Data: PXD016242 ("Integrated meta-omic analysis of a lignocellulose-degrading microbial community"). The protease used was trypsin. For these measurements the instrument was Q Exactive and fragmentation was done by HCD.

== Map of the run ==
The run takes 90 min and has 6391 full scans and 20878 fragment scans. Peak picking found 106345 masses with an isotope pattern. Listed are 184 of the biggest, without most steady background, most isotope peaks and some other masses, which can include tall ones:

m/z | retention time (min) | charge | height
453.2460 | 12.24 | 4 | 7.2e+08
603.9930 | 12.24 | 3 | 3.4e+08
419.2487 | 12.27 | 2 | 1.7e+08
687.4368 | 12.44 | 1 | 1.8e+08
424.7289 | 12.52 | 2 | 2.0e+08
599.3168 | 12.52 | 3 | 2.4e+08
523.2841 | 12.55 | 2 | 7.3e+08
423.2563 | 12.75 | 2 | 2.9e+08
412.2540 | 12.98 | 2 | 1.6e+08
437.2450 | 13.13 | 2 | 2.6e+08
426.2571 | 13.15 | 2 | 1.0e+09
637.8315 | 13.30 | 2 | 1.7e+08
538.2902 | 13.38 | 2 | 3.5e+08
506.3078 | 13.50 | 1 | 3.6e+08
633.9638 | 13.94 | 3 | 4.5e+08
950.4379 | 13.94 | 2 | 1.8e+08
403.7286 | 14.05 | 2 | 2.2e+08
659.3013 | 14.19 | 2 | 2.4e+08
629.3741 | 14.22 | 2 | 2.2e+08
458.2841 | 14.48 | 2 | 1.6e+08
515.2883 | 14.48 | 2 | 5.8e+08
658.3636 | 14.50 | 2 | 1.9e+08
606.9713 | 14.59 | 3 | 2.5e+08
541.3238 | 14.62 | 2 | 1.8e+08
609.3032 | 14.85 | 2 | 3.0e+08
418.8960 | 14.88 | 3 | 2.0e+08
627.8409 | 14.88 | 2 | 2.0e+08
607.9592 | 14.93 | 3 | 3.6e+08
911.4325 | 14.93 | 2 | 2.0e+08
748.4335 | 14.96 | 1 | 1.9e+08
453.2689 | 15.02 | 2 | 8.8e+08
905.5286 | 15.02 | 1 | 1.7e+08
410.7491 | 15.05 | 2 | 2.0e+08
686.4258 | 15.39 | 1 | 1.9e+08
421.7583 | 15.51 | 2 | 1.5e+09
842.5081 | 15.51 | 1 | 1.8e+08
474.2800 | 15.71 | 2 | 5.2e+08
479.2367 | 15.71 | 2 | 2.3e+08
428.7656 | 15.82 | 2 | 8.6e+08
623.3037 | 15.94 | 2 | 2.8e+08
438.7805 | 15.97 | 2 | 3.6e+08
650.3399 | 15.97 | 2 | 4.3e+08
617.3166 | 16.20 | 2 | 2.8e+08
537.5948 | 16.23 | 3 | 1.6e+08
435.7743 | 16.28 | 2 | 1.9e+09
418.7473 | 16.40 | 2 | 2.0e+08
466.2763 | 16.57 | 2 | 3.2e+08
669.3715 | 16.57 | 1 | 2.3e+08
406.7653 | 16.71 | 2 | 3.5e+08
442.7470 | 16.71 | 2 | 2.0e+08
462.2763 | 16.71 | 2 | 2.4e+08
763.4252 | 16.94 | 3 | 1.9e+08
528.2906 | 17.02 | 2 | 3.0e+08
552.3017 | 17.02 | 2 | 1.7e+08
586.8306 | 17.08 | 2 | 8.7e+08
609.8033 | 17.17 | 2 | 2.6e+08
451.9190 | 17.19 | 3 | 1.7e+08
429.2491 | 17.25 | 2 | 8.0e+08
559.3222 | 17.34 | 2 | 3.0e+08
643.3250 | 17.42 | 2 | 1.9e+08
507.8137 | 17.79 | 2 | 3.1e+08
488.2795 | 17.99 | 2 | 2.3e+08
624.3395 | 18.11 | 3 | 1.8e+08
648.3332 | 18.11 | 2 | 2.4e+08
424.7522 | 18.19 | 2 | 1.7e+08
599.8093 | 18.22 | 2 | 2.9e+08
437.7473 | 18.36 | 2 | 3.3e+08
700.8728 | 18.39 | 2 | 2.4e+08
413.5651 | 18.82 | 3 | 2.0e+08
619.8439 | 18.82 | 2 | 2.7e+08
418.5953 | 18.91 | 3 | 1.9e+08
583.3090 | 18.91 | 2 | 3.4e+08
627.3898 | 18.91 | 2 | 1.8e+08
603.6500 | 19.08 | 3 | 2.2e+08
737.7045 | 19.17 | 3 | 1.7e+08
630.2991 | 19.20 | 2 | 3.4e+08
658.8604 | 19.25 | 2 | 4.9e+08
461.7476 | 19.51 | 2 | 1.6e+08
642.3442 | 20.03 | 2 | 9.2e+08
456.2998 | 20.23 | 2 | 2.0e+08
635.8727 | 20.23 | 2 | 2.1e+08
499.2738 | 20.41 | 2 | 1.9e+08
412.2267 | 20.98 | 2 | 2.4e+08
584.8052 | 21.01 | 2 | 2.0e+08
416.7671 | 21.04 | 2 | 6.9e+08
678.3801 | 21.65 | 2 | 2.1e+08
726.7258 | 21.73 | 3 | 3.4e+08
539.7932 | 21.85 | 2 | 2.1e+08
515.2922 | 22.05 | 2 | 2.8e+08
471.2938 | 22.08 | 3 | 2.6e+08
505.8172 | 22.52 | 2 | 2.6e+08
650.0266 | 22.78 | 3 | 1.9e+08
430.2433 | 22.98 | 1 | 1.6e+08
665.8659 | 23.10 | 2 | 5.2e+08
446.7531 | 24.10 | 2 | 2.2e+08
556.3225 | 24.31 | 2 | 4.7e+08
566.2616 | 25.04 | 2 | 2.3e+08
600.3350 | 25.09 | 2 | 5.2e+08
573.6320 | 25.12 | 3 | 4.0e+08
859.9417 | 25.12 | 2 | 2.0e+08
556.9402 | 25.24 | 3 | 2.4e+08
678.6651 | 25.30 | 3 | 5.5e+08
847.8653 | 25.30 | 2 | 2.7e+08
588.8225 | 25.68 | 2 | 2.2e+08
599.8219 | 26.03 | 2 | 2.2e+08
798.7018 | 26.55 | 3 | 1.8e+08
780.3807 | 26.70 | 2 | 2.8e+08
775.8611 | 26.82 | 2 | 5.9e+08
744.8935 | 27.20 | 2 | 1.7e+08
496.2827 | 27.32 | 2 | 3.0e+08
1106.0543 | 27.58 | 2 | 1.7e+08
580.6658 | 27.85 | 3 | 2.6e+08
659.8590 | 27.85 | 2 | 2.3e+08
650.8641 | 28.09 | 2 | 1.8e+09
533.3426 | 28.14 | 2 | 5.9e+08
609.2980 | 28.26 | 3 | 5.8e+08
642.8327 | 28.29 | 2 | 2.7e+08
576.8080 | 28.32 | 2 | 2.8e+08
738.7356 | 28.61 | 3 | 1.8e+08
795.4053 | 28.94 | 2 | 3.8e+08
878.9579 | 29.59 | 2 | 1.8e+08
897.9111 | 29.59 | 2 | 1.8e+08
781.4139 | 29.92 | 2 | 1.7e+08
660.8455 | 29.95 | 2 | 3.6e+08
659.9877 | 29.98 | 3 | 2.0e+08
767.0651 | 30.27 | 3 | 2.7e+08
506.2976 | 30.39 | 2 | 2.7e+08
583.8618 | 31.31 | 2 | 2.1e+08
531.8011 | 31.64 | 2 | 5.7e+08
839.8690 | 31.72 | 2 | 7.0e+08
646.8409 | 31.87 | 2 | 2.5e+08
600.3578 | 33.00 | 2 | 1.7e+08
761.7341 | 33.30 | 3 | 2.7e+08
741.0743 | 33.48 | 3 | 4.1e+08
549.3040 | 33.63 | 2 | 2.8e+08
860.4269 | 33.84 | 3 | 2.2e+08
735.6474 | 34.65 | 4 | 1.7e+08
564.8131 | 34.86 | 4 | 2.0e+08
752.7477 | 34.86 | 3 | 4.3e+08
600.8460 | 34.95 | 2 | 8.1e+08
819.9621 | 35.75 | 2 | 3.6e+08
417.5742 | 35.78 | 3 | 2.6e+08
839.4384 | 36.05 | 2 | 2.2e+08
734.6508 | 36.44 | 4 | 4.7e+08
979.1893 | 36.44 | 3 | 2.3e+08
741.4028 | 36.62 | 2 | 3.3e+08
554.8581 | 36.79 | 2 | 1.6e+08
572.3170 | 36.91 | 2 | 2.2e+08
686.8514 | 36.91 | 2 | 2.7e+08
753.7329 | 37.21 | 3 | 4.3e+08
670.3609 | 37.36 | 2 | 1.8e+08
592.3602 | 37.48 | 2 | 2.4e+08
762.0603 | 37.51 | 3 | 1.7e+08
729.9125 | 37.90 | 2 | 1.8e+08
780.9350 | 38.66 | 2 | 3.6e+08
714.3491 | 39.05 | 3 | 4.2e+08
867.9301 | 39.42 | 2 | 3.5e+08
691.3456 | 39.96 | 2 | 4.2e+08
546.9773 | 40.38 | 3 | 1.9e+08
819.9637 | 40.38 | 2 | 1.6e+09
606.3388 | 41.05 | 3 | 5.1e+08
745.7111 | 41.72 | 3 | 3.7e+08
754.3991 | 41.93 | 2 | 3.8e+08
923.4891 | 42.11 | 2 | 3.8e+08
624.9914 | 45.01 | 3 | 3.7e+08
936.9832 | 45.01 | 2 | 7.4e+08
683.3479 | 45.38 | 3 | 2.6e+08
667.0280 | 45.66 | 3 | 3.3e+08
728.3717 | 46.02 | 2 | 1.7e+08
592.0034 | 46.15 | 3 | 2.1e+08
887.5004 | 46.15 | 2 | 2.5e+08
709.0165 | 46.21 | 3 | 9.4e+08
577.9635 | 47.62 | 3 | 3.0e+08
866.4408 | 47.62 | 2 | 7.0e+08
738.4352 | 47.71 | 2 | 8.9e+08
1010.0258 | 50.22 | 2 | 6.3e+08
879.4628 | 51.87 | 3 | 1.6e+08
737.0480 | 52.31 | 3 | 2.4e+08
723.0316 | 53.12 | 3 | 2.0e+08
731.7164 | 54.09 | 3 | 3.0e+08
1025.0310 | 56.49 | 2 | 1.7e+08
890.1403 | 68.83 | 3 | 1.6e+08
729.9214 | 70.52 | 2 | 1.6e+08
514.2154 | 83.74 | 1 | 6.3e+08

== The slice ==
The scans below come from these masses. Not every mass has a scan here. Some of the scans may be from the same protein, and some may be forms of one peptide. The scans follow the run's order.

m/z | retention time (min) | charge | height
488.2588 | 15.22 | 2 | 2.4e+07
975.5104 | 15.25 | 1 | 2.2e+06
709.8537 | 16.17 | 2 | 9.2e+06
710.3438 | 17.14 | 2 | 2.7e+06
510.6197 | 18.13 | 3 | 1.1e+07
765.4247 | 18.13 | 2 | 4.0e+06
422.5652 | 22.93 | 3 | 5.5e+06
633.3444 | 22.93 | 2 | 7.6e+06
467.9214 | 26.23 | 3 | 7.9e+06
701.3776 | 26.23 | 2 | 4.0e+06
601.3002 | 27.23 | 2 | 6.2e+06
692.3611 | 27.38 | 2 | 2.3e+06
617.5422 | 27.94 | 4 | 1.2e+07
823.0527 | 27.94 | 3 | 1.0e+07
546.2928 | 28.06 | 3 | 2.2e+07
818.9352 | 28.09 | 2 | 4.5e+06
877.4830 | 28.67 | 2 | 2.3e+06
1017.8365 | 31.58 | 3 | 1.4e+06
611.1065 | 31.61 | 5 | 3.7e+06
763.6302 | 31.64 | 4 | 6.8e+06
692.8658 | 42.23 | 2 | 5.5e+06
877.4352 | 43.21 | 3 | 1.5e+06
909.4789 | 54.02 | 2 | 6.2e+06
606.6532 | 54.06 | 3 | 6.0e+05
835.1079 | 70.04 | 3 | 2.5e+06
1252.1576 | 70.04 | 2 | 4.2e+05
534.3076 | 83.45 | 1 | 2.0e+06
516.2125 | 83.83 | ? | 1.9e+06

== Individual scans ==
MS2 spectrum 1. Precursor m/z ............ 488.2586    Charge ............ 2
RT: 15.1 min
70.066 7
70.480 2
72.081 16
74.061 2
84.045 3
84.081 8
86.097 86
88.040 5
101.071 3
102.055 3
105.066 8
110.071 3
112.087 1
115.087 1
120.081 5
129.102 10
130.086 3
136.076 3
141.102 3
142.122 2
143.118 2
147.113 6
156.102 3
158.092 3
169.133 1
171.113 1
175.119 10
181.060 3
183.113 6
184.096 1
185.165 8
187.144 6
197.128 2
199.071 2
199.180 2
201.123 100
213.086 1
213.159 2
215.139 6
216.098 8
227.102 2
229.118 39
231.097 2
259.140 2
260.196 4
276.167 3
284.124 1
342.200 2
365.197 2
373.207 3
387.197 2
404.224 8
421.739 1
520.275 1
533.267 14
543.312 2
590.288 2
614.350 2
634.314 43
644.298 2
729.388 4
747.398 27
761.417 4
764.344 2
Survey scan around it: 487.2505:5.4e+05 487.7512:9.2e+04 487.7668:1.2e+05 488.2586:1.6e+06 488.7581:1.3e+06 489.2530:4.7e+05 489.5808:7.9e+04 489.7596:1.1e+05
Interpretation: DLLTEQTR
P(correct): 99%
Protein: S-adenosylmethionine synthase (metK, B5Y952, Coprothermobacter proteolyticus)
What each peak is:
ion	m/z
immonium T	74.061
immonium E-H2O	84.045
immonium L/I	86.097
a1+	88.040
immonium Q	101.071
immonium E	102.055
immonium R-NH3	112.087
y1-NH3+	158.092
y1+	175.119
LT-CO internal	187.144
LT-H2O internal	197.128
a2+	201.123
TE-H2O internal	213.086
LT internal	215.139
b2+	229.118
TE internal	231.097
y2-NH3+	259.140
y2+	276.167
b3+	342.200
y6-H2O++	365.197
y3-NH3+	387.197
y3+	404.224
y7-H2O++	421.739
y4+	533.267
y5+	634.314
y6-H2O+	729.388
y6+	747.398

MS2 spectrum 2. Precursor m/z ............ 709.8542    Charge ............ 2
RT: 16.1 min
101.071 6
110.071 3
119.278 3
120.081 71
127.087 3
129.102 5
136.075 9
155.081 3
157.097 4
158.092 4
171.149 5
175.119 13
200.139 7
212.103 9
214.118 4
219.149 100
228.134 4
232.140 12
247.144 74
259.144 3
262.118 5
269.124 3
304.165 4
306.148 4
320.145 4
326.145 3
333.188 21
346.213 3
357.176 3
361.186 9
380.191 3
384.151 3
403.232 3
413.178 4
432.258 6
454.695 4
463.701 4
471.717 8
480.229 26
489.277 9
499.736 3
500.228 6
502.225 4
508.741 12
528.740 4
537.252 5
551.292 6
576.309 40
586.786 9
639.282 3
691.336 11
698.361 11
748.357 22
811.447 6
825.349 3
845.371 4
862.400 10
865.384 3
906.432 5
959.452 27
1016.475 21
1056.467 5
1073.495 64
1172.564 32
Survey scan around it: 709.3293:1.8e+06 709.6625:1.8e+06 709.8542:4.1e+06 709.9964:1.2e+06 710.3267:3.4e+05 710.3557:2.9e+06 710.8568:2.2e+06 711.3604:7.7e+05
Interpretation: FVVGGPNGDSGVTGR
P(correct): 99%
Protein: S-adenosylmethionine synthase (metK, B5Y952, Coprothermobacter proteolyticus)
What each peak is:
ion	m/z
immonium F	120.081
GP-CO internal	127.087
VG-CO internal	129.102
GP internal	155.081
VG internal	157.097
y1-NH3+	158.092
y1+	175.119
PN internal	212.103
VGG internal	214.118
a2+	219.149
y2+	232.140
b2+	247.144
GPN internal	269.124
GGPN internal	326.145
y3+	333.188
b3+	346.213
PNGD internal	384.151
b4+	403.232
y4+	432.258
y10-NH3++	471.717
y10++	480.229
y5+	489.277
y11-H2O++	499.736
y11-NH3++	500.228
y11++	508.741
y12-NH3++	528.740
y12++	537.252
y6+	576.309
y13++	586.786
y7+	691.336
y8+	748.357
y9-NH3+	845.371
y9+	862.400
y10+	959.452
y11+	1016.475
y12-NH3+	1056.467
y12+	1073.495
y13+	1172.564

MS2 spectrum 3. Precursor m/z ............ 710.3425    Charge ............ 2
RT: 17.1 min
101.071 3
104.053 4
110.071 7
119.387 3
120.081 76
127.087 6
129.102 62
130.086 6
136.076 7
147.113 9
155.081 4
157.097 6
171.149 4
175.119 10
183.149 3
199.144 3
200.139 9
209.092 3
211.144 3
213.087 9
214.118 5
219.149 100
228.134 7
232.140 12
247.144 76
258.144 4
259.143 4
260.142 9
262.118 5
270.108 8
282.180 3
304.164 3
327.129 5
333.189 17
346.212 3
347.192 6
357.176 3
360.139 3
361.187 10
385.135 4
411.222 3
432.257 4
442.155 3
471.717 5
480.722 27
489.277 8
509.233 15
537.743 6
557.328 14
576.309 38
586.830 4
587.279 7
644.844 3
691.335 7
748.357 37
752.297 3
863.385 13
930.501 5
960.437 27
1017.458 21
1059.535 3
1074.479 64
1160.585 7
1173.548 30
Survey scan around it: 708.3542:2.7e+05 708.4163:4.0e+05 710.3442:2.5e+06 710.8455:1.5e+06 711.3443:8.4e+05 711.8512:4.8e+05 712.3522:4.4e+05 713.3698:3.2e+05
Compared with scan 2, the neutral mass is about 0.98 Da heavier. Shared peaks include that scan's y1+, y2+, y3+, y4+, y5+, y6+, y7+ and y8+. Shifted by that mass, divided by the ion's charge: that scan's y9+ to 863.385, y10+ to 960.437, y10++ to 480.722, y11+ to 1017.458, y11++ to 509.233.
Interpretation: FVVGGPN[+0.9840]GDSGVTGR
P(correct): 90%
Protein: S-adenosylmethionine synthase (metK, B5Y952, Coprothermobacter proteolyticus)
What each peak is:
ion	m/z
immonium F	120.081
GP-CO internal	127.087
VG-CO internal	129.102
GP internal	155.081
VG internal	157.097
VV-CO internal	171.149
y1+	175.119
VV internal	199.144
PN[+0.9840] internal	213.087
VGG internal	214.118
a2+	219.149
y2+	232.140
b2+	247.144
GVT internal	258.144
GPN[+0.9840] internal	270.108
GGPN[+0.9840] internal	327.129
y3+	333.189
b3+	346.212
PN[+0.9840]GD internal	385.135
y4+	432.257
y10-H2O++	471.717
y10++	480.722
y5+	489.277
y11++	509.233
y12++	537.743
y6+	576.309
y13++	587.279
y7+	691.335
y8+	748.357
y9+	863.385
y10+	960.437
y11+	1017.458
y12+	1074.479
y13+	1173.548

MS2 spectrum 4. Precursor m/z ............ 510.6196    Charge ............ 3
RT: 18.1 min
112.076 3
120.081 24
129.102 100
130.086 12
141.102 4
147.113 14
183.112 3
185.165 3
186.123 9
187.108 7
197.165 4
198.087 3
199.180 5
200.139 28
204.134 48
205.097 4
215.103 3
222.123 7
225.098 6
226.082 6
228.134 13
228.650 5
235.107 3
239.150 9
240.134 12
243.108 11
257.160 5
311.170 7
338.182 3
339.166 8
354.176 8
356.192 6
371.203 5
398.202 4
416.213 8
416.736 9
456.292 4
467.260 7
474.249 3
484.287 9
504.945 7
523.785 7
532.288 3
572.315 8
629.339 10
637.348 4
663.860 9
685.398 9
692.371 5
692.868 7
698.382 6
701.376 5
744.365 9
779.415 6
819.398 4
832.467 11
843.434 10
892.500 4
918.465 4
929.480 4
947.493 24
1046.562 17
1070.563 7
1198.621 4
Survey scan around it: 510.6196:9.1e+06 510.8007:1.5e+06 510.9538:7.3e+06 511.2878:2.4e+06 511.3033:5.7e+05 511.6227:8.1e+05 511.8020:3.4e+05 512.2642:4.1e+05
Interpretation: KQNIVDFLRPDGK
P(correct): 99%
Protein: S-adenosylmethionine synthase (metK, B5Y952, Coprothermobacter proteolyticus)
What each peak is:
ion	m/z
b2-H2O++	120.081
y1-H2O+	129.102
y1-NH3+	130.086
y1+	147.113
y2-H2O+	186.123
y2-NH3+	187.108
NI-CO internal	200.139
y2+	204.134
VD internal	215.103
NI internal	228.134
b2-H2O+	239.150
b2-NH3+	240.134
QN internal	243.108
b2+	257.160
b3-NH3+	354.176
QNI internal	356.192
b3+	371.203
y4-H2O+	398.202
y4+	416.213
y7++	416.736
a4+	456.292
b4-NH3+	467.260
y8++	474.249
b4+	484.287
precursor-NH3+++	504.945
y9++	523.785
DFLR internal	532.288
y5+	572.315
y11++	637.348
b11++	663.860
y6+	685.398
b12++	692.371
y12-NH3++	692.868
b6+	698.382
y12++	701.376
y7+	832.467
y8-H2O+	929.480
y8+	947.493
y9+	1046.562

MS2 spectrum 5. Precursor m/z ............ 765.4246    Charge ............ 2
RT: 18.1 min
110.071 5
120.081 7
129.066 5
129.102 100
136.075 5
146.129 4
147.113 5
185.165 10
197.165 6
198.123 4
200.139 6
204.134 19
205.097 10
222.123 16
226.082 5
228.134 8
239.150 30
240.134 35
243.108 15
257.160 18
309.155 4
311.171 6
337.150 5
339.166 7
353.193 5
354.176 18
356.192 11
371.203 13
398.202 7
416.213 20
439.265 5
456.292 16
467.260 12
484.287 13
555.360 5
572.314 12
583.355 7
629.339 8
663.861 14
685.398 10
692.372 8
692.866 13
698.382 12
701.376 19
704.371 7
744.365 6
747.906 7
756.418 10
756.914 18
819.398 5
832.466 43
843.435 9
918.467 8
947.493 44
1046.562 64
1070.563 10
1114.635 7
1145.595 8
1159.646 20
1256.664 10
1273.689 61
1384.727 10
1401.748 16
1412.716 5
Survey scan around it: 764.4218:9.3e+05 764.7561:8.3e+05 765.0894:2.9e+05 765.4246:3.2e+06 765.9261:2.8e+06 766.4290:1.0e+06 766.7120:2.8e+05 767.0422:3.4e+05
Same neutral mass as scan 4, in a different charge state and at about the same time. Shared peaks include scan 4's y2+, y4+, y5+, y6+, y7+, y8+, y9+ and y12++.
Interpretation: KQNIVDFLRPDGK
P(correct): 99%
Protein: S-adenosylmethionine synthase (metK, B5Y952, Coprothermobacter proteolyticus)
What each peak is:
ion	m/z
immonium F	120.081
y1-H2O+	129.102
y1+	147.113
NI-CO internal	200.139
y2+	204.134
NI internal	228.134
b2-H2O+	239.150
b2-NH3+	240.134
QN internal	243.108
b2+	257.160
b3-H2O+	353.193
b3-NH3+	354.176
QNI internal	356.192
b3+	371.203
y4-H2O+	398.202
y4+	416.213
a4+	456.292
b4-NH3+	467.260
b4+	484.287
a5+	555.360
y5+	572.314
b5+	583.355
b11++	663.861
y6+	685.398
b12++	692.372
y12-NH3++	692.866
b6+	698.382
y12++	701.376
precursor-H2O++	756.418
precursor-NH3++	756.914
y7+	832.466
y8+	947.493
y9+	1046.562
b9+	1114.635
y10+	1159.646
y11-NH3+	1256.664
y11+	1273.689
y12-NH3+	1384.727
y12+	1401.748

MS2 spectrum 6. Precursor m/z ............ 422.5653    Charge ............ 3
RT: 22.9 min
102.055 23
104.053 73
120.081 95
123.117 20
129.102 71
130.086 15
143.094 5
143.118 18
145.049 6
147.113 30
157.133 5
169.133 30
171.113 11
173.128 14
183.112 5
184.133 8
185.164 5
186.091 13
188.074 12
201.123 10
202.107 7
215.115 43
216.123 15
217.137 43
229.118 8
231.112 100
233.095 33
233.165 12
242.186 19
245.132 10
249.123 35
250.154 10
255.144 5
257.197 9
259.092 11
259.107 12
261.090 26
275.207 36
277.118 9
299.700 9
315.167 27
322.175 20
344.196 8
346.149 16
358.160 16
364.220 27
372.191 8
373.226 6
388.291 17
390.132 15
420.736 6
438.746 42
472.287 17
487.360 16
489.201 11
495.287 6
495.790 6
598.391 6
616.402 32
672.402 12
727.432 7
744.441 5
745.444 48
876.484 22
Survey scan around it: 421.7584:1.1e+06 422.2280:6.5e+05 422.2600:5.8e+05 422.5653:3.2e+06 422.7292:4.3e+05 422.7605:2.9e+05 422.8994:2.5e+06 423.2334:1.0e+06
Interpretation: EFIMEEVIKK
P(correct): 99%
Protein: S-adenosylmethionine synthase (metK, B5Y952, Coprothermobacter proteolyticus)
What each peak is:
ion	m/z
a1+	102.055
immonium M	104.053
immonium F	120.081
y1-H2O+	129.102
y1-NH3+	130.086
y1+	147.113
EV-CO internal	201.123
IM-CO internal	217.137
EV internal	229.118
ME-CO internal	233.095
IK internal	242.186
IM internal	245.132
a2+	249.123
y2-H2O+	257.197
EE internal	259.092
b2-H2O+	259.107
ME internal	261.090
y2+	275.207
b2+	277.118
y5-H2O++	299.700
EEV internal	358.160
y6-H2O++	364.220
b3-H2O+	372.191
y6++	373.226
y3+	388.291
MEE internal	390.132
y7++	438.746
y4+	487.360
MEEV internal	489.201
y8++	495.287
y8++ iso1	495.790
y5-H2O+	598.391
y5+	616.402
y6-H2O+	727.432
y6+	745.444
y7+	876.484

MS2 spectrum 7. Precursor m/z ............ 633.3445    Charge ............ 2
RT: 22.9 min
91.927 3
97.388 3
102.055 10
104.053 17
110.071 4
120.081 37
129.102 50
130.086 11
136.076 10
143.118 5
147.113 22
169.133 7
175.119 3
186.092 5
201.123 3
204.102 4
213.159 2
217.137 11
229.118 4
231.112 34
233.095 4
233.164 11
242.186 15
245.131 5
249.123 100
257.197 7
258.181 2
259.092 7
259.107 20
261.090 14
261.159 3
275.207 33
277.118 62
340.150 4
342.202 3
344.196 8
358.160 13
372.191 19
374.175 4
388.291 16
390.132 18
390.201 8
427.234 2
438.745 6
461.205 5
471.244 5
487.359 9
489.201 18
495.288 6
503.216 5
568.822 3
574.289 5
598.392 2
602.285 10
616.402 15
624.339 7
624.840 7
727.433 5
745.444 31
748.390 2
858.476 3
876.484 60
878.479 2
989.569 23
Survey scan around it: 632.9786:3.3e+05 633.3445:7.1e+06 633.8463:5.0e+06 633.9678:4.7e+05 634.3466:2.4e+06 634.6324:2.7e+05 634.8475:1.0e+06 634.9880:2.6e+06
Same neutral mass as scan 6, in a different charge state and at about the same time. Recurring here: that scan's y2+, y3+, y4+, y5+, y6+, y7+, y7++ and y8++.
Interpretation: EFIMEEVIKK
P(correct): 99%
Protein: S-adenosylmethionine synthase (metK, B5Y952, Coprothermobacter proteolyticus)
What each peak is:
ion	m/z
a1+	102.055
immonium M	104.053
immonium F	120.081
y1-H2O+	129.102
y1-NH3+	130.086
y1+	147.113
EV-CO internal	201.123
VI internal	213.159
IM-CO internal	217.137
EV internal	229.118
ME-CO internal	233.095
FI-CO internal	233.164
IK internal	242.186
IM internal	245.131
a2+	249.123
y2-H2O+	257.197
y2-NH3+	258.181
EE internal	259.092
b2-H2O+	259.107
ME internal	261.090
FI internal	261.159
y2+	275.207
b2+	277.118
EEV-H2O internal	340.150
EVI internal	342.202
EEV internal	358.160
b3-H2O+	372.191
IME internal	374.175
y3+	388.291
MEE internal	390.132
b3+	390.201
y7++	438.745
EEVI internal	471.244
y4+	487.359
MEEV internal	489.201
y8++	495.288
IMEE internal	503.216
y9++	568.822
y5-H2O+	598.392
y5+	616.402
precursor-H2O++	624.339
precursor-H2O++ iso1	624.840
y6-H2O+	727.433
y6+	745.444
y7-H2O+	858.476
y7+	876.484
y8+	989.569

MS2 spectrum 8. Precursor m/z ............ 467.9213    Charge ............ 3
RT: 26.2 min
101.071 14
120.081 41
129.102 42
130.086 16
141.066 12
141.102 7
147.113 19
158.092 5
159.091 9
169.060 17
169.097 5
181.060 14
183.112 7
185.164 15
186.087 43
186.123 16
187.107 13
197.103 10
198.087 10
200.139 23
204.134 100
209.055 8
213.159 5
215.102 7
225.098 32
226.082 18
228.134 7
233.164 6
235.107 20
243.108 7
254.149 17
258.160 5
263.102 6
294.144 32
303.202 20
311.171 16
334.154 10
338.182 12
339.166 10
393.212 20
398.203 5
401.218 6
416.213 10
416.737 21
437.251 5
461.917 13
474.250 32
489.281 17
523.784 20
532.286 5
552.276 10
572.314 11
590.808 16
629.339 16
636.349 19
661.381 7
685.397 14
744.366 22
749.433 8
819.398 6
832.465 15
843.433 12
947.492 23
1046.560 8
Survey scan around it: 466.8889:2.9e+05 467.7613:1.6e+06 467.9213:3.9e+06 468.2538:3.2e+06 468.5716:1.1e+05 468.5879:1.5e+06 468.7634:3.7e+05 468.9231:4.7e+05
Relative to scan 5, this peptide measures about 128.09 Da lighter. Shared peaks include that scan's y1+, y2+, y4+, y5+, y6+, y7+, y8+ and y9+. Moved by the same mass: that scan's b3+ to 243.108 (b2+ here).
Interpretation: QNIVDFLRPDGK
P(correct): 99%
Protein: S-adenosylmethionine synthase (metK, B5Y952, Coprothermobacter proteolyticus)
What each peak is:
ion	m/z
a1+	101.071
immonium F	120.081
y1-H2O+	129.102
y1-NH3+	130.086
y1+	147.113
IV-CO internal	185.164
y2-H2O+	186.123
y2-NH3+	187.107
NI-CO internal	200.139
y2+	204.134
IV internal	213.159
VD internal	215.102
b2-H2O+	225.098
b2-NH3+	226.082
NI internal	228.134
DF-CO internal	235.107
b2+	243.108
DF internal	263.102
b3-H2O+	338.182
b3-NH3+	339.166
y4-H2O+	398.203
y4+	416.213
y7++	416.737
b4-H2O+	437.251
precursor-H2O+++	461.917
y8++	474.250
y9++	523.784
DFLR internal	532.286
b5-H2O+	552.276
y5+	572.314
b10-H2O++	590.808
y6+	685.397
y7+	832.465
y8+	947.492
y9+	1046.560

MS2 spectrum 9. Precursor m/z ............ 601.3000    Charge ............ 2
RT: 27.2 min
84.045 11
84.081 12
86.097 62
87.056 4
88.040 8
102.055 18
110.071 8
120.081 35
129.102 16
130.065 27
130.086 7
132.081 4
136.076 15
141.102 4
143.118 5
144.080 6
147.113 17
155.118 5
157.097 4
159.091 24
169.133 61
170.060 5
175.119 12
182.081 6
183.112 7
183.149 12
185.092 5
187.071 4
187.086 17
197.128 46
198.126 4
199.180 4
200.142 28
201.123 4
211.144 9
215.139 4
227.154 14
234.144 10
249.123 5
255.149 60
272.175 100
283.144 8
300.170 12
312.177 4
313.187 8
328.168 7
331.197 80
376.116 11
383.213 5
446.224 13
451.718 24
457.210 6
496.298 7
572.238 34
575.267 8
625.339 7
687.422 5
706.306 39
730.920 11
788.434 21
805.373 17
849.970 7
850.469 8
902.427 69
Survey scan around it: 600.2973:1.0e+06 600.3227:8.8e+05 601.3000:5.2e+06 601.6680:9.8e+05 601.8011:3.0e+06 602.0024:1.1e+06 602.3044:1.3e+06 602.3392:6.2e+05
Interpretation: WLPVMEDPSK
P(correct): 99%
Protein: Serine-pyruvate aminotransferase/archaeal aspartate aminotransferase (Anamo_1703, I4BYD9, Acetomicrobium mobile)
What each peak is:
ion	m/z
immonium E-H2O	84.045
immonium K-NH3	84.081
immonium L/I	86.097
immonium D	88.040
immonium E	102.055
y1-H2O+	129.102
y1-NH3+	130.086
y1+	147.113
PS-CO internal	157.097
immonium W	159.091
PV-CO internal	169.133
LP-CO internal	183.149
PS internal	185.092
PV internal	197.128
LP internal	211.144
y2+	234.144
a2+	272.175
b2+	300.170
y3-H2O+	313.187
PVM internal	328.168
y3+	331.197
MED internal	376.116
y4+	446.224
y8++	451.718
PVME internal	457.210
PVMED internal	572.238
y5+	575.267
y6+	706.306
y7+	805.373
y8+	902.427

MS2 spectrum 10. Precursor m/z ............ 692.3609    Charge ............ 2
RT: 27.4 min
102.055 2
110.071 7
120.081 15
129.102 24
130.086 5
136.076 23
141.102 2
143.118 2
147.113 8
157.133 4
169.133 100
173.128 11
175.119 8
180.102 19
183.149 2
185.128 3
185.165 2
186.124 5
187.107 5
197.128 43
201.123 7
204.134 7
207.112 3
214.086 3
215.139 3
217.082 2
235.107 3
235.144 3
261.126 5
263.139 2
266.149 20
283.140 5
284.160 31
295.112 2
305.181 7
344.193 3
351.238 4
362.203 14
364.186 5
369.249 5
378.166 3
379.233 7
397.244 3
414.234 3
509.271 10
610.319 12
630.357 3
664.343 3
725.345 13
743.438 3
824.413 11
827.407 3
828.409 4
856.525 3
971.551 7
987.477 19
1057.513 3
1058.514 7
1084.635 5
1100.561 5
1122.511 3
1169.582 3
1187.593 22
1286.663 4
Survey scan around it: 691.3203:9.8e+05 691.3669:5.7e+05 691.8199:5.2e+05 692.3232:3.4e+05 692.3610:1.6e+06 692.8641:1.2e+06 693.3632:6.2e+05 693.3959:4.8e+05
Interpretation: PVSIYVDTFGTGK
P(correct): 99%
Protein: S-adenosylmethionine synthase (metK, B5Y952, Coprothermobacter proteolyticus)
What each peak is:
ion	m/z
immonium F	120.081
y1-H2O+	129.102
y1-NH3+	130.086
immonium Y	136.076
y1+	147.113
a2+	169.133
SI-CO internal	173.128
y2-H2O+	186.124
y2-NH3+	187.107
b2+	197.128
SI internal	201.123
y2+	204.134
DT internal	217.082
YV-CO internal	235.144
YV internal	263.139
b3-H2O+	266.149
b3+	284.160
y3+	305.181
y4-H2O+	344.193
y4+	362.203
SIY internal	364.186
a4+	369.249
YVD internal	378.166
b4-H2O+	379.233
b4+	397.244
y5+	509.271
y6+	610.319
y7+	725.345
y8+	824.413
y9+	987.477
y10+	1100.561
y11-H2O+	1169.582
y11+	1187.593
y12+	1286.663

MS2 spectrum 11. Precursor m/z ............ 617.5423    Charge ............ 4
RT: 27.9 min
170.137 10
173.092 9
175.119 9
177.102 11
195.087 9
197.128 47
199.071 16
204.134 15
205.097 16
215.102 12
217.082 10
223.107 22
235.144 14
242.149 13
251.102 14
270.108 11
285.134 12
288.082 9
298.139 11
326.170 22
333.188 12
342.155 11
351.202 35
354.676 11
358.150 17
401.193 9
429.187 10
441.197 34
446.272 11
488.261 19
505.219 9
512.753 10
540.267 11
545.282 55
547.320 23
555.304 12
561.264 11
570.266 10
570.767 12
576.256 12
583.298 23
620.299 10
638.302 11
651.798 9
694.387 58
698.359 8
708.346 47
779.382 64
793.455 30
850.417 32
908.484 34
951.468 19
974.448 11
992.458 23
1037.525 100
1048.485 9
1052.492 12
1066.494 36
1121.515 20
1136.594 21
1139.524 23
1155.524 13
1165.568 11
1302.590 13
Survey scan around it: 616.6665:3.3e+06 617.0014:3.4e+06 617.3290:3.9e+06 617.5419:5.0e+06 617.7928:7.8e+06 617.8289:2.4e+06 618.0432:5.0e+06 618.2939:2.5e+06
Interpretation: FGLQHPEGWSYVDTAAYGHFGK
P(correct): 99%
Protein: S-adenosylmethionine synthase (metK, B5Y952, Coprothermobacter proteolyticus)
What each peak is:
ion	m/z
a2+	177.102
y2+	204.134
b2+	205.097
GHF internal	342.155
y3+	351.202
y6++	354.676
YGH internal	358.150
AYGH internal	429.187
y4+	488.261
YGHF internal	505.219
y5+	545.282
a5+	555.304
b10-H2O++	561.264
b10++	570.266
b10++ iso1	570.767
b5+	583.298
b11++	651.798
y6+	708.346
y7+	779.382
y8+	850.417
y9+	951.468
y10-H2O+	1048.485
b9+	1052.492
y10+	1066.494
b10-H2O+	1121.515
b10+	1139.524
y11+	1165.568
b11+	1302.590

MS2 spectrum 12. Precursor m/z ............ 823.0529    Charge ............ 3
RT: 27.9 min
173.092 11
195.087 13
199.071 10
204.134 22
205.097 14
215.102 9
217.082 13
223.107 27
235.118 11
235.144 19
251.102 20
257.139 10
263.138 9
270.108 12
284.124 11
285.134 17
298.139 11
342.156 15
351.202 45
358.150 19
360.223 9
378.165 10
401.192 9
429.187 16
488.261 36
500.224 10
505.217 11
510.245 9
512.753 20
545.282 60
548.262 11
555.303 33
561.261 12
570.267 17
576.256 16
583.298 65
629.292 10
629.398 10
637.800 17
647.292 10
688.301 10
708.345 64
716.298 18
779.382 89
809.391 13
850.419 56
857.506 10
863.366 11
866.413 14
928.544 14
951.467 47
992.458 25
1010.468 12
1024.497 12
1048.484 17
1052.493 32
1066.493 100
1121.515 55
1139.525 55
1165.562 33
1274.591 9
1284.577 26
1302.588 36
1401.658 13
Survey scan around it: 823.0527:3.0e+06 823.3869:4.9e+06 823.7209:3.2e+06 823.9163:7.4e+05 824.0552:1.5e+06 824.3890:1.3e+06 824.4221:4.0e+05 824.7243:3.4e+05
The same neutral mass as scan 11, in a different charge state and at about the same time. Shared peaks include scan 11's y4+, y5+, y6+, y7+, y8+, y9+, y10+ and y11+.
Interpretation: FGLQHPEGWSYVDTAAYGHFGK
P(correct): 99%
Protein: S-adenosylmethionine synthase (metK, B5Y952, Coprothermobacter proteolyticus)
What each peak is:
ion	m/z
TA internal	173.092
GH internal	195.087
DT-H2O internal	199.071
y2+	204.134
b2+	205.097
VD internal	215.102
DT internal	217.082
SY-CO internal	223.107
HP internal	235.118
YV-CO internal	235.144
SY internal	251.102
HF-CO internal	257.139
YV internal	263.138
PEG internal	284.124
HF internal	285.134
GHF internal	342.156
y3+	351.202
YGH internal	358.150
YVD internal	378.165
AYGH internal	429.187
y4+	488.261
YGHF internal	505.217
y5+	545.282
a5+	555.303
b10-H2O++	561.261
b10++	570.267
b5+	583.298
y6+	708.345
y7+	779.382
b7+	809.391
y8+	850.419
b8+	866.413
y9+	951.467
a9+	1024.497
y10-H2O+	1048.484
b9+	1052.493
y10+	1066.493
b10-H2O+	1121.515
b10+	1139.525
y11+	1165.562
a11+	1274.591
b11-H2O+	1284.577
b11+	1302.588
b12+	1401.658

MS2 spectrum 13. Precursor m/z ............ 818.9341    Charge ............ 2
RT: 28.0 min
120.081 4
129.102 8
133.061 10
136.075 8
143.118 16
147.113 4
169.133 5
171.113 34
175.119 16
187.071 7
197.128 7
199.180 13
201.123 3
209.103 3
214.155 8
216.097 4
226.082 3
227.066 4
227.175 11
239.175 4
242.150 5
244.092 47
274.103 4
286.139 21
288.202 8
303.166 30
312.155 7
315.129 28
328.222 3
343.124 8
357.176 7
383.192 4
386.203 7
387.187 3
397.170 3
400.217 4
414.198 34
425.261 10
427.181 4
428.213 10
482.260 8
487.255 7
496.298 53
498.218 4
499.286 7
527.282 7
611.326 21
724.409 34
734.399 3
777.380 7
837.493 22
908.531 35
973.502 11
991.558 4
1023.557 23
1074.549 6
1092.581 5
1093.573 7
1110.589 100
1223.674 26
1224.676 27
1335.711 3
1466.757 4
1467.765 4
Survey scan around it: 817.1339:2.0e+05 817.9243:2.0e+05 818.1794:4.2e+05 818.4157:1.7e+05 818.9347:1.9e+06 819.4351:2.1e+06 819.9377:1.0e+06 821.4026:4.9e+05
Interpretation: VADQISDAILDAHLR
P(correct): 99%
Protein: S-adenosylmethionine synthase (metK, B5Y952, Coprothermobacter proteolyticus)
What each peak is:
ion	m/z
a2+	143.118
b2+	171.113
y1+	175.119
AD internal	187.071
IL-CO internal	199.180
IS internal	201.123
AH internal	209.103
QI-CO internal	214.155
DQ-CO internal	216.097
IL internal	227.175
QI internal	242.150
DQ internal	244.092
SDA internal	274.103
b3+	286.139
y2+	288.202
ADQ internal	315.129
DQI internal	357.176
a4+	386.203
ISDA internal	387.187
b4-NH3+	397.170
b4+	414.198
y3+	425.261
ADQI internal	428.213
y4+	496.298
a5+	499.286
b5+	527.282
y5+	611.326
y6+	724.409
y7+	837.493
y8+	908.531
y9+	1023.557
y10-H2O+	1092.581
y10+	1110.589
y11+	1223.674
y11+ iso1	1224.676
y13+	1466.757
y13+ iso1	1467.765

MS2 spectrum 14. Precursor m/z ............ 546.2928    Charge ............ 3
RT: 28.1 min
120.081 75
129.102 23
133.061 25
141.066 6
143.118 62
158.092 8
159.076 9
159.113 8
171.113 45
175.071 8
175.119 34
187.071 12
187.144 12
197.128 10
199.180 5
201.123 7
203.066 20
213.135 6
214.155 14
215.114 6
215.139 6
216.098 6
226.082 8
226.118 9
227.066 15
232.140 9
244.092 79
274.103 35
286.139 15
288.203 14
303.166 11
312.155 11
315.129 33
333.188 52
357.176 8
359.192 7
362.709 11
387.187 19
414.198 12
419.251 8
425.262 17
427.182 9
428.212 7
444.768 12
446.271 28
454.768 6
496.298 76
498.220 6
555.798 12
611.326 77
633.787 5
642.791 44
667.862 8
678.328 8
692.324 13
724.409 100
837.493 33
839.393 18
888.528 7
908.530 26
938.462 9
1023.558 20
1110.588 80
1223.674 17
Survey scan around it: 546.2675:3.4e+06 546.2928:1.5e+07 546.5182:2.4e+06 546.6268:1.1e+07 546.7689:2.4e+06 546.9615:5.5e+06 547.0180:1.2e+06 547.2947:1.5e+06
Same neutral mass as scan 13, at another charge and at about the same time. Recurring here: scan 13's y4+, y5+, y6+, y7+, y8+, y9+, y10+ and y11+.
Interpretation: VADQISDAILDAHLR
P(correct): 99%
Protein: S-adenosylmethionine synthase (metK, B5Y952, Coprothermobacter proteolyticus)
What each peak is:
ion	m/z
a2+	143.118
y1-NH3+	158.092
AD-CO internal	159.076
b2+	171.113
SD-CO internal	175.071
y1+	175.119
AD internal	187.071
IS internal	201.123
SD internal	203.066
y3++	213.135
DQ-CO internal	216.098
DQ internal	244.092
SDA internal	274.103
b3+	286.139
y2+	288.203
ADQ internal	315.129
DQI internal	357.176
y6++	362.709
ISDA internal	387.187
b4+	414.198
y7++	419.251
y3+	425.262
ADQI internal	428.212
y8++	454.768
y4+	496.298
y10++	555.798
y5+	611.326
y12-NH3++	667.862
y6+	724.409
y7+	837.493
y8+	908.530
y9+	1023.558
y10+	1110.588
y11+	1223.674

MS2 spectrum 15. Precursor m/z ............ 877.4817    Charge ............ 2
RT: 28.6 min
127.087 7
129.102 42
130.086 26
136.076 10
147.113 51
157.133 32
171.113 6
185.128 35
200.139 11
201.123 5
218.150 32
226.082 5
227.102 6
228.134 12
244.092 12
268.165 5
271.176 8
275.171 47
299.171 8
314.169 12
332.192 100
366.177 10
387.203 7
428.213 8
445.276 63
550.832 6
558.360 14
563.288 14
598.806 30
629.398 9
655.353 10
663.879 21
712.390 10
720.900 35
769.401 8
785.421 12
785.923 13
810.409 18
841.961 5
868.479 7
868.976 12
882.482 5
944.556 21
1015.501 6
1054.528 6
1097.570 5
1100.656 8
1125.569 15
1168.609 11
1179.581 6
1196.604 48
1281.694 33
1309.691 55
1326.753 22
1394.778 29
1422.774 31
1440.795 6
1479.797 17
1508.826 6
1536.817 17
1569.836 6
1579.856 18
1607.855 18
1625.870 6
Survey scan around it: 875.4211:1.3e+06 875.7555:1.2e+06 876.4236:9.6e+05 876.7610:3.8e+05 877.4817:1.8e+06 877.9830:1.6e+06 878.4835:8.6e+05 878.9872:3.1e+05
Interpretation: ALENPERPFAAILGGAK
P(correct): 75%
What each peak is:
ion	m/z
y1-H2O+	129.102
y1-NH3+	130.086
y1+	147.113
a2+	157.133
LG internal	171.113
b2+	185.128
y2-H2O+	200.139
y2-NH3+	201.123
y2+	218.150
EN-H2O internal	226.082
PE internal	227.102
LGG internal	228.134
EN internal	244.092
y3+	275.171
LGGA internal	299.171
b3+	314.169
y4+	332.192
PFAA internal	387.203
b4+	428.213
y5+	445.276
y11++	550.832
y6+	558.360
b10++	563.288
b11++	598.806
y7+	629.398
b12++	655.353
y13++	663.879
y14-NH3++	712.390
y14++	720.900
y15++	785.421
y15++ iso1	785.923
b7+	810.409
y16++	841.961
precursor-H2O++	868.479
precursor-NH3++	868.976
y10+	944.556
b9+	1054.528
a10+	1097.570
y11+	1100.656
b10+	1125.569
a11+	1168.609
b11-NH3+	1179.581
b11+	1196.604
a12+	1281.694
b12+	1309.691
y13+	1326.753
a13+	1394.778
b13+	1422.774
y14+	1440.795
b14+	1479.797
a15+	1508.826
b15+	1536.817
y15+	1569.836
a16+	1579.856
b16+	1607.855

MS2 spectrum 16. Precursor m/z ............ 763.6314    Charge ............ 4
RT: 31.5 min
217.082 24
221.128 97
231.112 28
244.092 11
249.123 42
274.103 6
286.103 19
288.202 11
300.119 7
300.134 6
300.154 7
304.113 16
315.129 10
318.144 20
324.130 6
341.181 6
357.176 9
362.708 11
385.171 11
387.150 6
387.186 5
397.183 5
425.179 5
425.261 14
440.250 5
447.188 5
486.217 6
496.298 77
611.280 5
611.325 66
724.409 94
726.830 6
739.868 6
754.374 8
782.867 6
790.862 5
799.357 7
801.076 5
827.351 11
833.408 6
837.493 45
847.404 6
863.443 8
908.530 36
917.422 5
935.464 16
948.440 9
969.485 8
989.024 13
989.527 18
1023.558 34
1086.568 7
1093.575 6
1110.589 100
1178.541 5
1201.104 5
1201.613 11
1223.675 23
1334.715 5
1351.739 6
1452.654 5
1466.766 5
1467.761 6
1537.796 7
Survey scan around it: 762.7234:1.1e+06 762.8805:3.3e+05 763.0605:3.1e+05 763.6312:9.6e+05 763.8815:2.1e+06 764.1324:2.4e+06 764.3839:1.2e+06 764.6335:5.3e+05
Compared with scan 14, this peptide measures about 1414.64 Da heavier. Recurring here: that scan's y5+, y6+, y6++, y7+, y8+, y9+, y10+ and y11+.
Interpretation: FTSESVTEGHPDKVADQISDAILDAHLR
P(correct): 99%
Protein: S-adenosylmethionine synthase (metK, B5Y952, Coprothermobacter proteolyticus)
What each peak is:
ion	m/z
SE internal	217.082
a2+	221.128
b2-H2O+	231.112
DQ internal	244.092
b2+	249.123
SDA internal	274.103
SES-H2O internal	286.103
y2+	288.202
DAI internal	300.154
SES internal	304.113
ADQ internal	315.129
b3-H2O+	318.144
EGH internal	324.130
PDK internal	341.181
DQI internal	357.176
y6++	362.708
VTEG internal	387.186
TEGH internal	425.179
y3+	425.261
PDKV internal	440.250
b4-H2O+	447.188
y4+	496.298
y5+	611.325
y6+	724.409
y22+++	801.076
y7+	837.493
y8+	908.530
y18++	989.024
y18++ iso1	989.527
y9+	1023.558
y10+	1110.589
y22++	1201.104
y22++ iso1	1201.613
y11+	1223.675
y12-NH3+	1334.715
y12+	1351.739
y13+	1466.766
y13+ iso1	1467.761
y14+	1537.796

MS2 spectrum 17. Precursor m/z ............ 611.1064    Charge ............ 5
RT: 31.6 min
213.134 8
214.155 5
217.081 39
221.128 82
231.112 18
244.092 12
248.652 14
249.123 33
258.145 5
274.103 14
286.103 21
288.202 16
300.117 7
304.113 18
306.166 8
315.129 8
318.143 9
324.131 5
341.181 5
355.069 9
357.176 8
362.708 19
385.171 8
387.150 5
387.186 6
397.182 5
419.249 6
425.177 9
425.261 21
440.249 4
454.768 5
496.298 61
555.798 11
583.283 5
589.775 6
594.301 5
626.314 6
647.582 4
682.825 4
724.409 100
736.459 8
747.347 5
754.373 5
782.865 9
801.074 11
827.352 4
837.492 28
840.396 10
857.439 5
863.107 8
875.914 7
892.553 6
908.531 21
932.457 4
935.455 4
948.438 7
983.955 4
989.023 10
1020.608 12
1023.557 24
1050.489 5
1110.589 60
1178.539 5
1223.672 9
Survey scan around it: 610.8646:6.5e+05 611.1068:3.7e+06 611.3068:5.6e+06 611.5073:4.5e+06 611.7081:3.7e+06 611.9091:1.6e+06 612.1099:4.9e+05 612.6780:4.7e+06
Same neutral mass as scan 16, at another charge and at about the same time. Shared peaks include scan 16's y6++, y7+, y8+, y9+, y10+, y11+, y18++ and y22+++.
Interpretation: FTSESVTEGHPDKVADQISDAILDAHLR
P(correct): 99%
Protein: S-adenosylmethionine synthase (metK, B5Y952, Coprothermobacter proteolyticus)
What each peak is:
ion	m/z
y3++	213.134
SE internal	217.081
a2+	221.128
b2-H2O+	231.112
DQ internal	244.092
y4++	248.652
b2+	249.123
SDA internal	274.103
SES-H2O internal	286.103
y2+	288.202
SES internal	304.113
y5++	306.166
ADQ internal	315.129
b3-H2O+	318.143
EGH internal	324.131
PDK internal	341.181
DQI internal	357.176
y6++	362.708
VTEG internal	387.186
y7++	419.249
TEGH internal	425.177
y3+	425.261
PDKV internal	440.249
y8++	454.768
y4+	496.298
y10++	555.798
y5-NH3+	594.301
PDKVAD internal	626.314
y6+	724.409
y22+++	801.074
y7+	837.492
y24+++	863.107
y8+	908.531
y18++	989.023
y9+	1023.557
y10+	1110.589
y11+	1223.672

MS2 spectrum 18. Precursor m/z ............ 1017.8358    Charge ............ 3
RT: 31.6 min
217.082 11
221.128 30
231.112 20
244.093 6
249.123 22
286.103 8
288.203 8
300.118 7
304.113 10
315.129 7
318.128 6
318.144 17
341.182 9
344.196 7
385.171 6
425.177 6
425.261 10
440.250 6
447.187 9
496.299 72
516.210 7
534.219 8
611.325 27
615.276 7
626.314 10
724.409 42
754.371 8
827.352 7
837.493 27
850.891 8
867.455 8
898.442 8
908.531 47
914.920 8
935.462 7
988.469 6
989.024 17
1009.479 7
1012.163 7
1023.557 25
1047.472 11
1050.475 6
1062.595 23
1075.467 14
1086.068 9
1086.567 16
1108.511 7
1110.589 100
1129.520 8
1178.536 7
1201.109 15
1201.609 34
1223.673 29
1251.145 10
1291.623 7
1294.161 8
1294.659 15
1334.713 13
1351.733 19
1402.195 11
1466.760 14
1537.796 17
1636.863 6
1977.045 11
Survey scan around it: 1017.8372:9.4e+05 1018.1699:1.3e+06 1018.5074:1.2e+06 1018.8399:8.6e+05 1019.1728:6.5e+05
Same neutral mass as scan 17, at another charge and at about the same time. The peaks in common include scan 17's y4+, y6+, y7+, y8+, y9+, y10+, y11+ and y18++.
Interpretation: FTSESVTEGHPDKVADQISDAILDAHLR
P(correct): 99%
Protein: S-adenosylmethionine synthase (metK, B5Y952, Coprothermobacter proteolyticus)
What each peak is:
ion	m/z
SE internal	217.082
a2+	221.128
b2-H2O+	231.112
DQ internal	244.093
b2+	249.123
SES-H2O internal	286.103
y2+	288.203
TSE-H2O internal	300.118
SES internal	304.113
ADQ internal	315.129
TSE internal	318.128
b3-H2O+	318.144
PDK internal	341.182
TEGH internal	425.177
y3+	425.261
PDKV internal	440.250
b4-H2O+	447.187
y4+	496.299
b5-H2O+	534.219
y5+	611.325
PDKVAD internal	626.314
y6+	724.409
y7+	837.493
b16++	850.891
y8+	908.531
b17++	914.920
y18++	989.024
precursor-NH3+++	1012.163
y9+	1023.557
a10+	1047.472
b10+	1075.467
y20++	1086.068
y20++ iso1	1086.567
y10+	1110.589
y22++	1201.109
y22++ iso1	1201.609
y11+	1223.673
y24++	1294.161
y24++ iso1	1294.659
y12-NH3+	1334.713
y12+	1351.733
y26++	1402.195
y13+	1466.760
y14+	1537.796
y15+	1636.863
y18+	1977.045

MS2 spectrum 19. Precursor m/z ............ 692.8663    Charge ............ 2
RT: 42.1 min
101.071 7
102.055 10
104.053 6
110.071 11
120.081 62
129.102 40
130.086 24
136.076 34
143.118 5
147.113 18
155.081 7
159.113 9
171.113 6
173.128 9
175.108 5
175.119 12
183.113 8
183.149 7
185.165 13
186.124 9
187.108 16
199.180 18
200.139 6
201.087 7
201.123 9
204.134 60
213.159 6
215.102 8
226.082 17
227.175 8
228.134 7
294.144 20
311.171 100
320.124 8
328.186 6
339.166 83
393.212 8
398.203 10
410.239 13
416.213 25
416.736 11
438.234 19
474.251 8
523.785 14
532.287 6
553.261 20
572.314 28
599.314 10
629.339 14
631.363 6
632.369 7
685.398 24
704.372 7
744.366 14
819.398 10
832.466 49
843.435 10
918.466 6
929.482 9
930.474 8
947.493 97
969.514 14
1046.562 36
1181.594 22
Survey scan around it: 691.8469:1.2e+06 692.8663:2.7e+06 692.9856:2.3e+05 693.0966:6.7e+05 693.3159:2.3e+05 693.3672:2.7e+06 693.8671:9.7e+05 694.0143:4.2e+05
Compared with scan 8, this peptide measures about 17.02 Da lighter. The peaks in common include that scan's y5+, y6+, y7+, y7++, y8+, y8++, y9+ and y9++. Shifted by that mass: scan 8's b2+ to 226.082.
Interpretation: [-17.0265]-QNIVDFLRPDGK
P(correct): 99%
Protein: S-adenosylmethionine synthase (metK, B5Y952, Coprothermobacter proteolyticus)
What each peak is:
ion	m/z
immonium Q	101.071
immonium F	120.081
y1-H2O+	129.102
y1-NH3+	130.086
y1+	147.113
IV-CO internal	185.165
y2-H2O+	186.124
y2-NH3+	187.108
NI-CO internal	200.139
y2+	204.134
IV internal	213.159
VD internal	215.102
b2+	226.082
NI internal	228.134
a3+	311.171
IVD internal	328.186
b3+	339.166
y4-H2O+	398.203
a4+	410.239
y4+	416.213
y7++	416.736
b4+	438.234
y8++	474.251
y9++	523.785
DFLR internal	532.287
b5+	553.261
y5+	572.314
y6+	685.398
y7+	832.466
y8-H2O+	929.482
y8-NH3+	930.474
y8+	947.493
b8+	969.514
y9+	1046.562
b10+	1181.594

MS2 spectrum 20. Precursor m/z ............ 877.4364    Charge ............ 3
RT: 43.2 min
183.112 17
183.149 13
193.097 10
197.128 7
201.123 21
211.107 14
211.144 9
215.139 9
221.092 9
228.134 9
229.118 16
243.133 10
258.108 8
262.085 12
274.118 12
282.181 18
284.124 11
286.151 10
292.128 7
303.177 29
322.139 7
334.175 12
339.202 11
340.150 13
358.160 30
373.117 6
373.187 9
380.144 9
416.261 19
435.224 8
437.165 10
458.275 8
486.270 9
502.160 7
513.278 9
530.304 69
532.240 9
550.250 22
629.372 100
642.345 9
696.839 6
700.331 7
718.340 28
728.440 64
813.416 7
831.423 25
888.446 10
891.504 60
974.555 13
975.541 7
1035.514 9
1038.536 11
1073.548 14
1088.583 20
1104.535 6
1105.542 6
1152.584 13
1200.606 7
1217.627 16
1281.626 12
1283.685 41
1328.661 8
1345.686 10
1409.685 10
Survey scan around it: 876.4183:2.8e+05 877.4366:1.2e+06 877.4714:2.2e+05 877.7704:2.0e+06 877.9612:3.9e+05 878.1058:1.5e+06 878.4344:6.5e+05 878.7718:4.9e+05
Interpretation: IGYTDPALGFSVQENM[+15.9949]YVVNIQR
P(correct): 99%
Protein: S-adenosylmethionine synthase (metK, B5Y952, Coprothermobacter proteolyticus)
What each peak is:
ion	m/z
GY-CO internal	193.097
GY internal	221.092
VQ internal	228.134
QE internal	258.108
NM[+15.9949] internal	262.085
GFS-H2O internal	274.118
PAL internal	282.181
DPA internal	284.124
y2-NH3+	286.151
GFS internal	292.128
y2+	303.177
GYT internal	322.139
b3+	334.175
PALG internal	339.202
YTD internal	380.144
y3+	416.261
b4+	435.224
GYTD internal	437.165
PALGF internal	486.270
y4-NH3+	513.278
y4+	530.304
b5-H2O+	532.240
b5+	550.250
y5+	629.372
b7-H2O+	700.331
b7+	718.340
y6+	728.440
b8-H2O+	813.416
b8+	831.423
b9+	888.446
y7+	891.504
b10+	1035.514
y8+	1038.536
y9-CH4SO+	1088.583
b11-H2O+	1104.535
b11-H2O+ iso1	1105.542
y9+	1152.584
y10-CH4SO+	1217.627
y10+	1281.626
y11-CH4SO+	1345.686
y11+	1409.685

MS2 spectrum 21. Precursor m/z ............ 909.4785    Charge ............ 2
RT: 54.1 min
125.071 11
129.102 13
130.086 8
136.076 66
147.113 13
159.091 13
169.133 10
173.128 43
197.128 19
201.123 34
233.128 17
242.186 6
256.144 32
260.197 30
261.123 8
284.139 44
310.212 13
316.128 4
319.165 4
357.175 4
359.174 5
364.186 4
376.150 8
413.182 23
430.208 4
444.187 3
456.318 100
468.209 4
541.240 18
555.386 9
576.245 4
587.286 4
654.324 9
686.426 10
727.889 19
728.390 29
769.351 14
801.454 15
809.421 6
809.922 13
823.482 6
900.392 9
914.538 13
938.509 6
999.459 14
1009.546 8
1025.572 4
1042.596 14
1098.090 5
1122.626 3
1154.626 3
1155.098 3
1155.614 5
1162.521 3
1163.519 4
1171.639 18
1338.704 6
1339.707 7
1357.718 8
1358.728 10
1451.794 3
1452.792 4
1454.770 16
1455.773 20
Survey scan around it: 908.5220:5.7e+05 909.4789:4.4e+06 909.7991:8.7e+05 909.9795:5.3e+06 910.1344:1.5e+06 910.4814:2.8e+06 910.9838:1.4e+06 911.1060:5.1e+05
Interpretation: SIYPWEQLDMVPVLK
P(correct): 99%
Protein: S-adenosylmethionine synthase (metK, B5Y952, Coprothermobacter proteolyticus)
What each peak is:
ion	m/z
y1-H2O+	129.102
y1-NH3+	130.086
immonium Y	136.076
y1+	147.113
immonium W	159.091
VP-CO internal	169.133
a2+	173.128
VP internal	197.128
b2+	201.123
YP-CO internal	233.128
y2-H2O+	242.186
PW-CO internal	256.144
y2+	260.197
YP internal	261.123
PW internal	284.139
PVL internal	310.212
WE internal	316.128
QLD internal	357.175
b3+	364.186
PWE internal	413.182
WEQ internal	444.187
y4+	456.318
PWEQ internal	541.240
y5+	555.386
YPWE internal	576.245
PWEQL internal	654.324
y6+	686.426
y12++	727.889
y12++ iso1	728.390
PWEQLD internal	769.351
y7+	801.454
y13++	809.421
y8+	914.538
y9-NH3+	1025.572
y9+	1042.596
y10+	1171.639
y11-H2O+	1339.707
y11+	1357.718
y11+ iso1	1358.728
y12+	1454.770
y12+ iso1	1455.773
Apparently also in the isolation window: GTPYDTGLDLDKLSEIADYFRPLK/3 at m/z 909.80, with y6+ 823.482, y7+ 938.509, y8+ 1009.546, y9+ 1122.626, y11+ 1338.704, y12+ 1451.794

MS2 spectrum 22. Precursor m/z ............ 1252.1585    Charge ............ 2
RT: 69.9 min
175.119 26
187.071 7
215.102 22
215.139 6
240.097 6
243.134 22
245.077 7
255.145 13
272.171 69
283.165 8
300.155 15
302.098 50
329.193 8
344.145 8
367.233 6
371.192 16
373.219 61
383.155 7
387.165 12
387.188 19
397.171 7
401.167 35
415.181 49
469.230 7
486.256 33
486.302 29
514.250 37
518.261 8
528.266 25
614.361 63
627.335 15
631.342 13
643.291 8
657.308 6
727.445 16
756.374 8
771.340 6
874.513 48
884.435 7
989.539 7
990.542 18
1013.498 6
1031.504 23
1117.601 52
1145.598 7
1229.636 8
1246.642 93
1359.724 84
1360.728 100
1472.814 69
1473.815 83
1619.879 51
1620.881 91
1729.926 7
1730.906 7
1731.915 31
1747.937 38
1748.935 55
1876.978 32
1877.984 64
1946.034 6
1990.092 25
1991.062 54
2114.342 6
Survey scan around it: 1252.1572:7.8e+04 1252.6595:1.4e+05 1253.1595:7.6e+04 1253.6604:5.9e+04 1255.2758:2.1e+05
Interpretation: VDEGILEQFLIEQDFIQLTPR
P(correct): 99%
Protein: S-adenosylmethionine synthase (metK, B5Y952, Coprothermobacter proteolyticus)
What each peak is:
ion	m/z
y1+	175.119
EG internal	187.071
b2+	215.102
LT internal	215.139
LE internal	243.134
DE internal	245.077
y2-NH3+	255.145
y2+	272.171
EGI internal	300.155
DEG internal	302.098
b3+	344.145
LEQ internal	371.192
y3+	373.219
b4-H2O+	383.155
b4+	401.167
DEGI internal	415.181
a5+	486.256
y4+	486.302
b5+	514.250
LEQF internal	518.261
y5+	614.361
b6+	627.335
y6+	727.445
b7+	756.374
y7+	874.513
b8+	884.435
y8+	989.539
b9-H2O+	1013.498
b9+	1031.504
y9+	1117.601
y10+	1246.642
y11+	1359.724
y11+ iso1	1360.728
y12+	1472.814
y12+ iso1	1473.815
y13+	1619.879
y13+ iso1	1620.881
y14-H2O+	1729.926
y14-NH3+	1730.906
y14+	1747.937
y14+ iso1	1748.935
y15+	1876.978
y15+ iso1	1877.984

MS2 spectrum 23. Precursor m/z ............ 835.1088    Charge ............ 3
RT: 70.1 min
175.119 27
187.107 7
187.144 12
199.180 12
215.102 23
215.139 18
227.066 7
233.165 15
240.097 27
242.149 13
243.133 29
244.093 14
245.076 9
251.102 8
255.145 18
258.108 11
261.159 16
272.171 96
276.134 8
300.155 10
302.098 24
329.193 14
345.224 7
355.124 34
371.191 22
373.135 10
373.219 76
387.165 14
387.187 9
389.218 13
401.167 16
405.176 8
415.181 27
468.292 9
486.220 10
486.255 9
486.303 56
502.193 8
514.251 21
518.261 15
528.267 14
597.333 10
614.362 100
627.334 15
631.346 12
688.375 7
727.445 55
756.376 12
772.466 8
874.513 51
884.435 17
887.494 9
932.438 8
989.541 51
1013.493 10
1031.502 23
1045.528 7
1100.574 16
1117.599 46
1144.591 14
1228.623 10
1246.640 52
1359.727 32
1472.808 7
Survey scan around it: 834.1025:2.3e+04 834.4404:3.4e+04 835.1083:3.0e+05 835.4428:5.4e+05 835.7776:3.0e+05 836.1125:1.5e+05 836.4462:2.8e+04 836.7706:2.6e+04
The same neutral mass as scan 22, at another charge and at about the same time. Recurring here: that scan's y5+, y6+, y7+, y8+, y9+, y10+, y11+ and y12+.
Interpretation: VDEGILEQFLIEQDFIQLTPR
P(correct): 99%
Protein: S-adenosylmethionine synthase (metK, B5Y952, Coprothermobacter proteolyticus)
What each peak is:
ion	m/z
y1+	175.119
a2+	187.107
LT-CO internal	187.144
b2+	215.102
LT internal	215.139
DE-H2O internal	227.066
FL-CO internal	233.165
EQ-H2O internal	240.097
IQ internal	242.149
LE internal	243.133
QD internal	244.093
DE internal	245.076
y2-NH3+	255.145
EQ internal	258.108
FL internal	261.159
y2+	272.171
QF internal	276.134
EGI internal	300.155
DEG internal	302.098
EQD-H2O internal	355.124
LEQ internal	371.191
EQD internal	373.135
y3+	373.219
EQF-H2O internal	387.165
QFL internal	389.218
b4+	401.167
EQF internal	405.176
DEGI internal	415.181
y4-H2O+	468.292
IEQD internal	486.220
a5+	486.255
y4+	486.303
b5+	514.251
LEQF internal	518.261
y5-NH3+	597.333
y5+	614.362
b6+	627.334
y6+	727.445
b7+	756.376
y7+	874.513
b8+	884.435
y8+	989.541
b9-H2O+	1013.493
b9+	1031.502
y9-NH3+	1100.574
y9+	1117.599
b10+	1144.591
y10-H2O+	1228.623
y10+	1246.640
y11+	1359.727
y12+	1472.808

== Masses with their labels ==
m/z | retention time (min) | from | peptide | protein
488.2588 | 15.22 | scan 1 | DLLTEQTR | metK
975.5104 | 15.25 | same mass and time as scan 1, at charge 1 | DLLTEQTR | metK
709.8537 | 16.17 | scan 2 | FVVGGPNGDSGVTGR | metK
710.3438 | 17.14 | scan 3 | FVVGGPN[+0.9840]GDSGVTGR | metK
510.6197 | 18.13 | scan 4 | KQNIVDFLRPDGK | metK
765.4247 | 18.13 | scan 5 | KQNIVDFLRPDGK | metK
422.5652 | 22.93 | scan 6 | EFIMEEVIKK | metK
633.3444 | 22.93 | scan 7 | EFIMEEVIKK | metK
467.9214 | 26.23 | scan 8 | QNIVDFLRPDGK | metK
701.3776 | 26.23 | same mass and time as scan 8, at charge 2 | QNIVDFLRPDGK | metK
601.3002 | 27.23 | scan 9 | WLPVMEDPSK | Serine-pyruvate aminotransferase/archaeal aspartate aminotransferase (I4BYD9)
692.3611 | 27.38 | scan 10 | PVSIYVDTFGTGK | metK
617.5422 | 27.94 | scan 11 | FGLQHPEGWSYVDTAAYGHFGK | metK
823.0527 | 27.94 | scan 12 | FGLQHPEGWSYVDTAAYGHFGK | metK
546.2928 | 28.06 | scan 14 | VADQISDAILDAHLR | metK
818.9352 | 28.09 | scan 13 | VADQISDAILDAHLR | metK
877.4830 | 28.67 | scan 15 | ALENPERPFAAILGGAK (uncertain) | -
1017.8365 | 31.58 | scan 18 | FTSESVTEGHPDKVADQISDAILDAHLR | metK
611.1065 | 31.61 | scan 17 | FTSESVTEGHPDKVADQISDAILDAHLR | metK
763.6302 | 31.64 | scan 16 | FTSESVTEGHPDKVADQISDAILDAHLR | metK
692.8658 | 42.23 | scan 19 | [-17.0265]-QNIVDFLRPDGK | metK
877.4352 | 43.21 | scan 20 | IGYTDPALGFSVQENM[+15.9949]YVVNIQR | metK
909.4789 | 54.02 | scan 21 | SIYPWEQLDMVPVLK | metK
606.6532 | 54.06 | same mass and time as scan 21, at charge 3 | SIYPWEQLDMVPVLK | metK
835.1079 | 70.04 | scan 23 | VDEGILEQFLIEQDFIQLTPR | metK
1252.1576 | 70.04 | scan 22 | VDEGILEQFLIEQDFIQLTPR | metK
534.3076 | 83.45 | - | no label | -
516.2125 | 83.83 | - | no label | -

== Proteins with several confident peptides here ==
- Scans 1, 2, 3, 4, 5, 6, 7, 8, 10, 11, 12, 13, 14, 16, 17, 18, 19, 20, 21, 22 and 23: 12 peptides of S-adenosylmethionine synthase (metK, B5Y952, Coprothermobacter proteolyticus). These scans cover residues 8-35, 78-100, 163-175, 210-219, 224-231, 240-254, 317-350 and 356-392 of its 403 residues.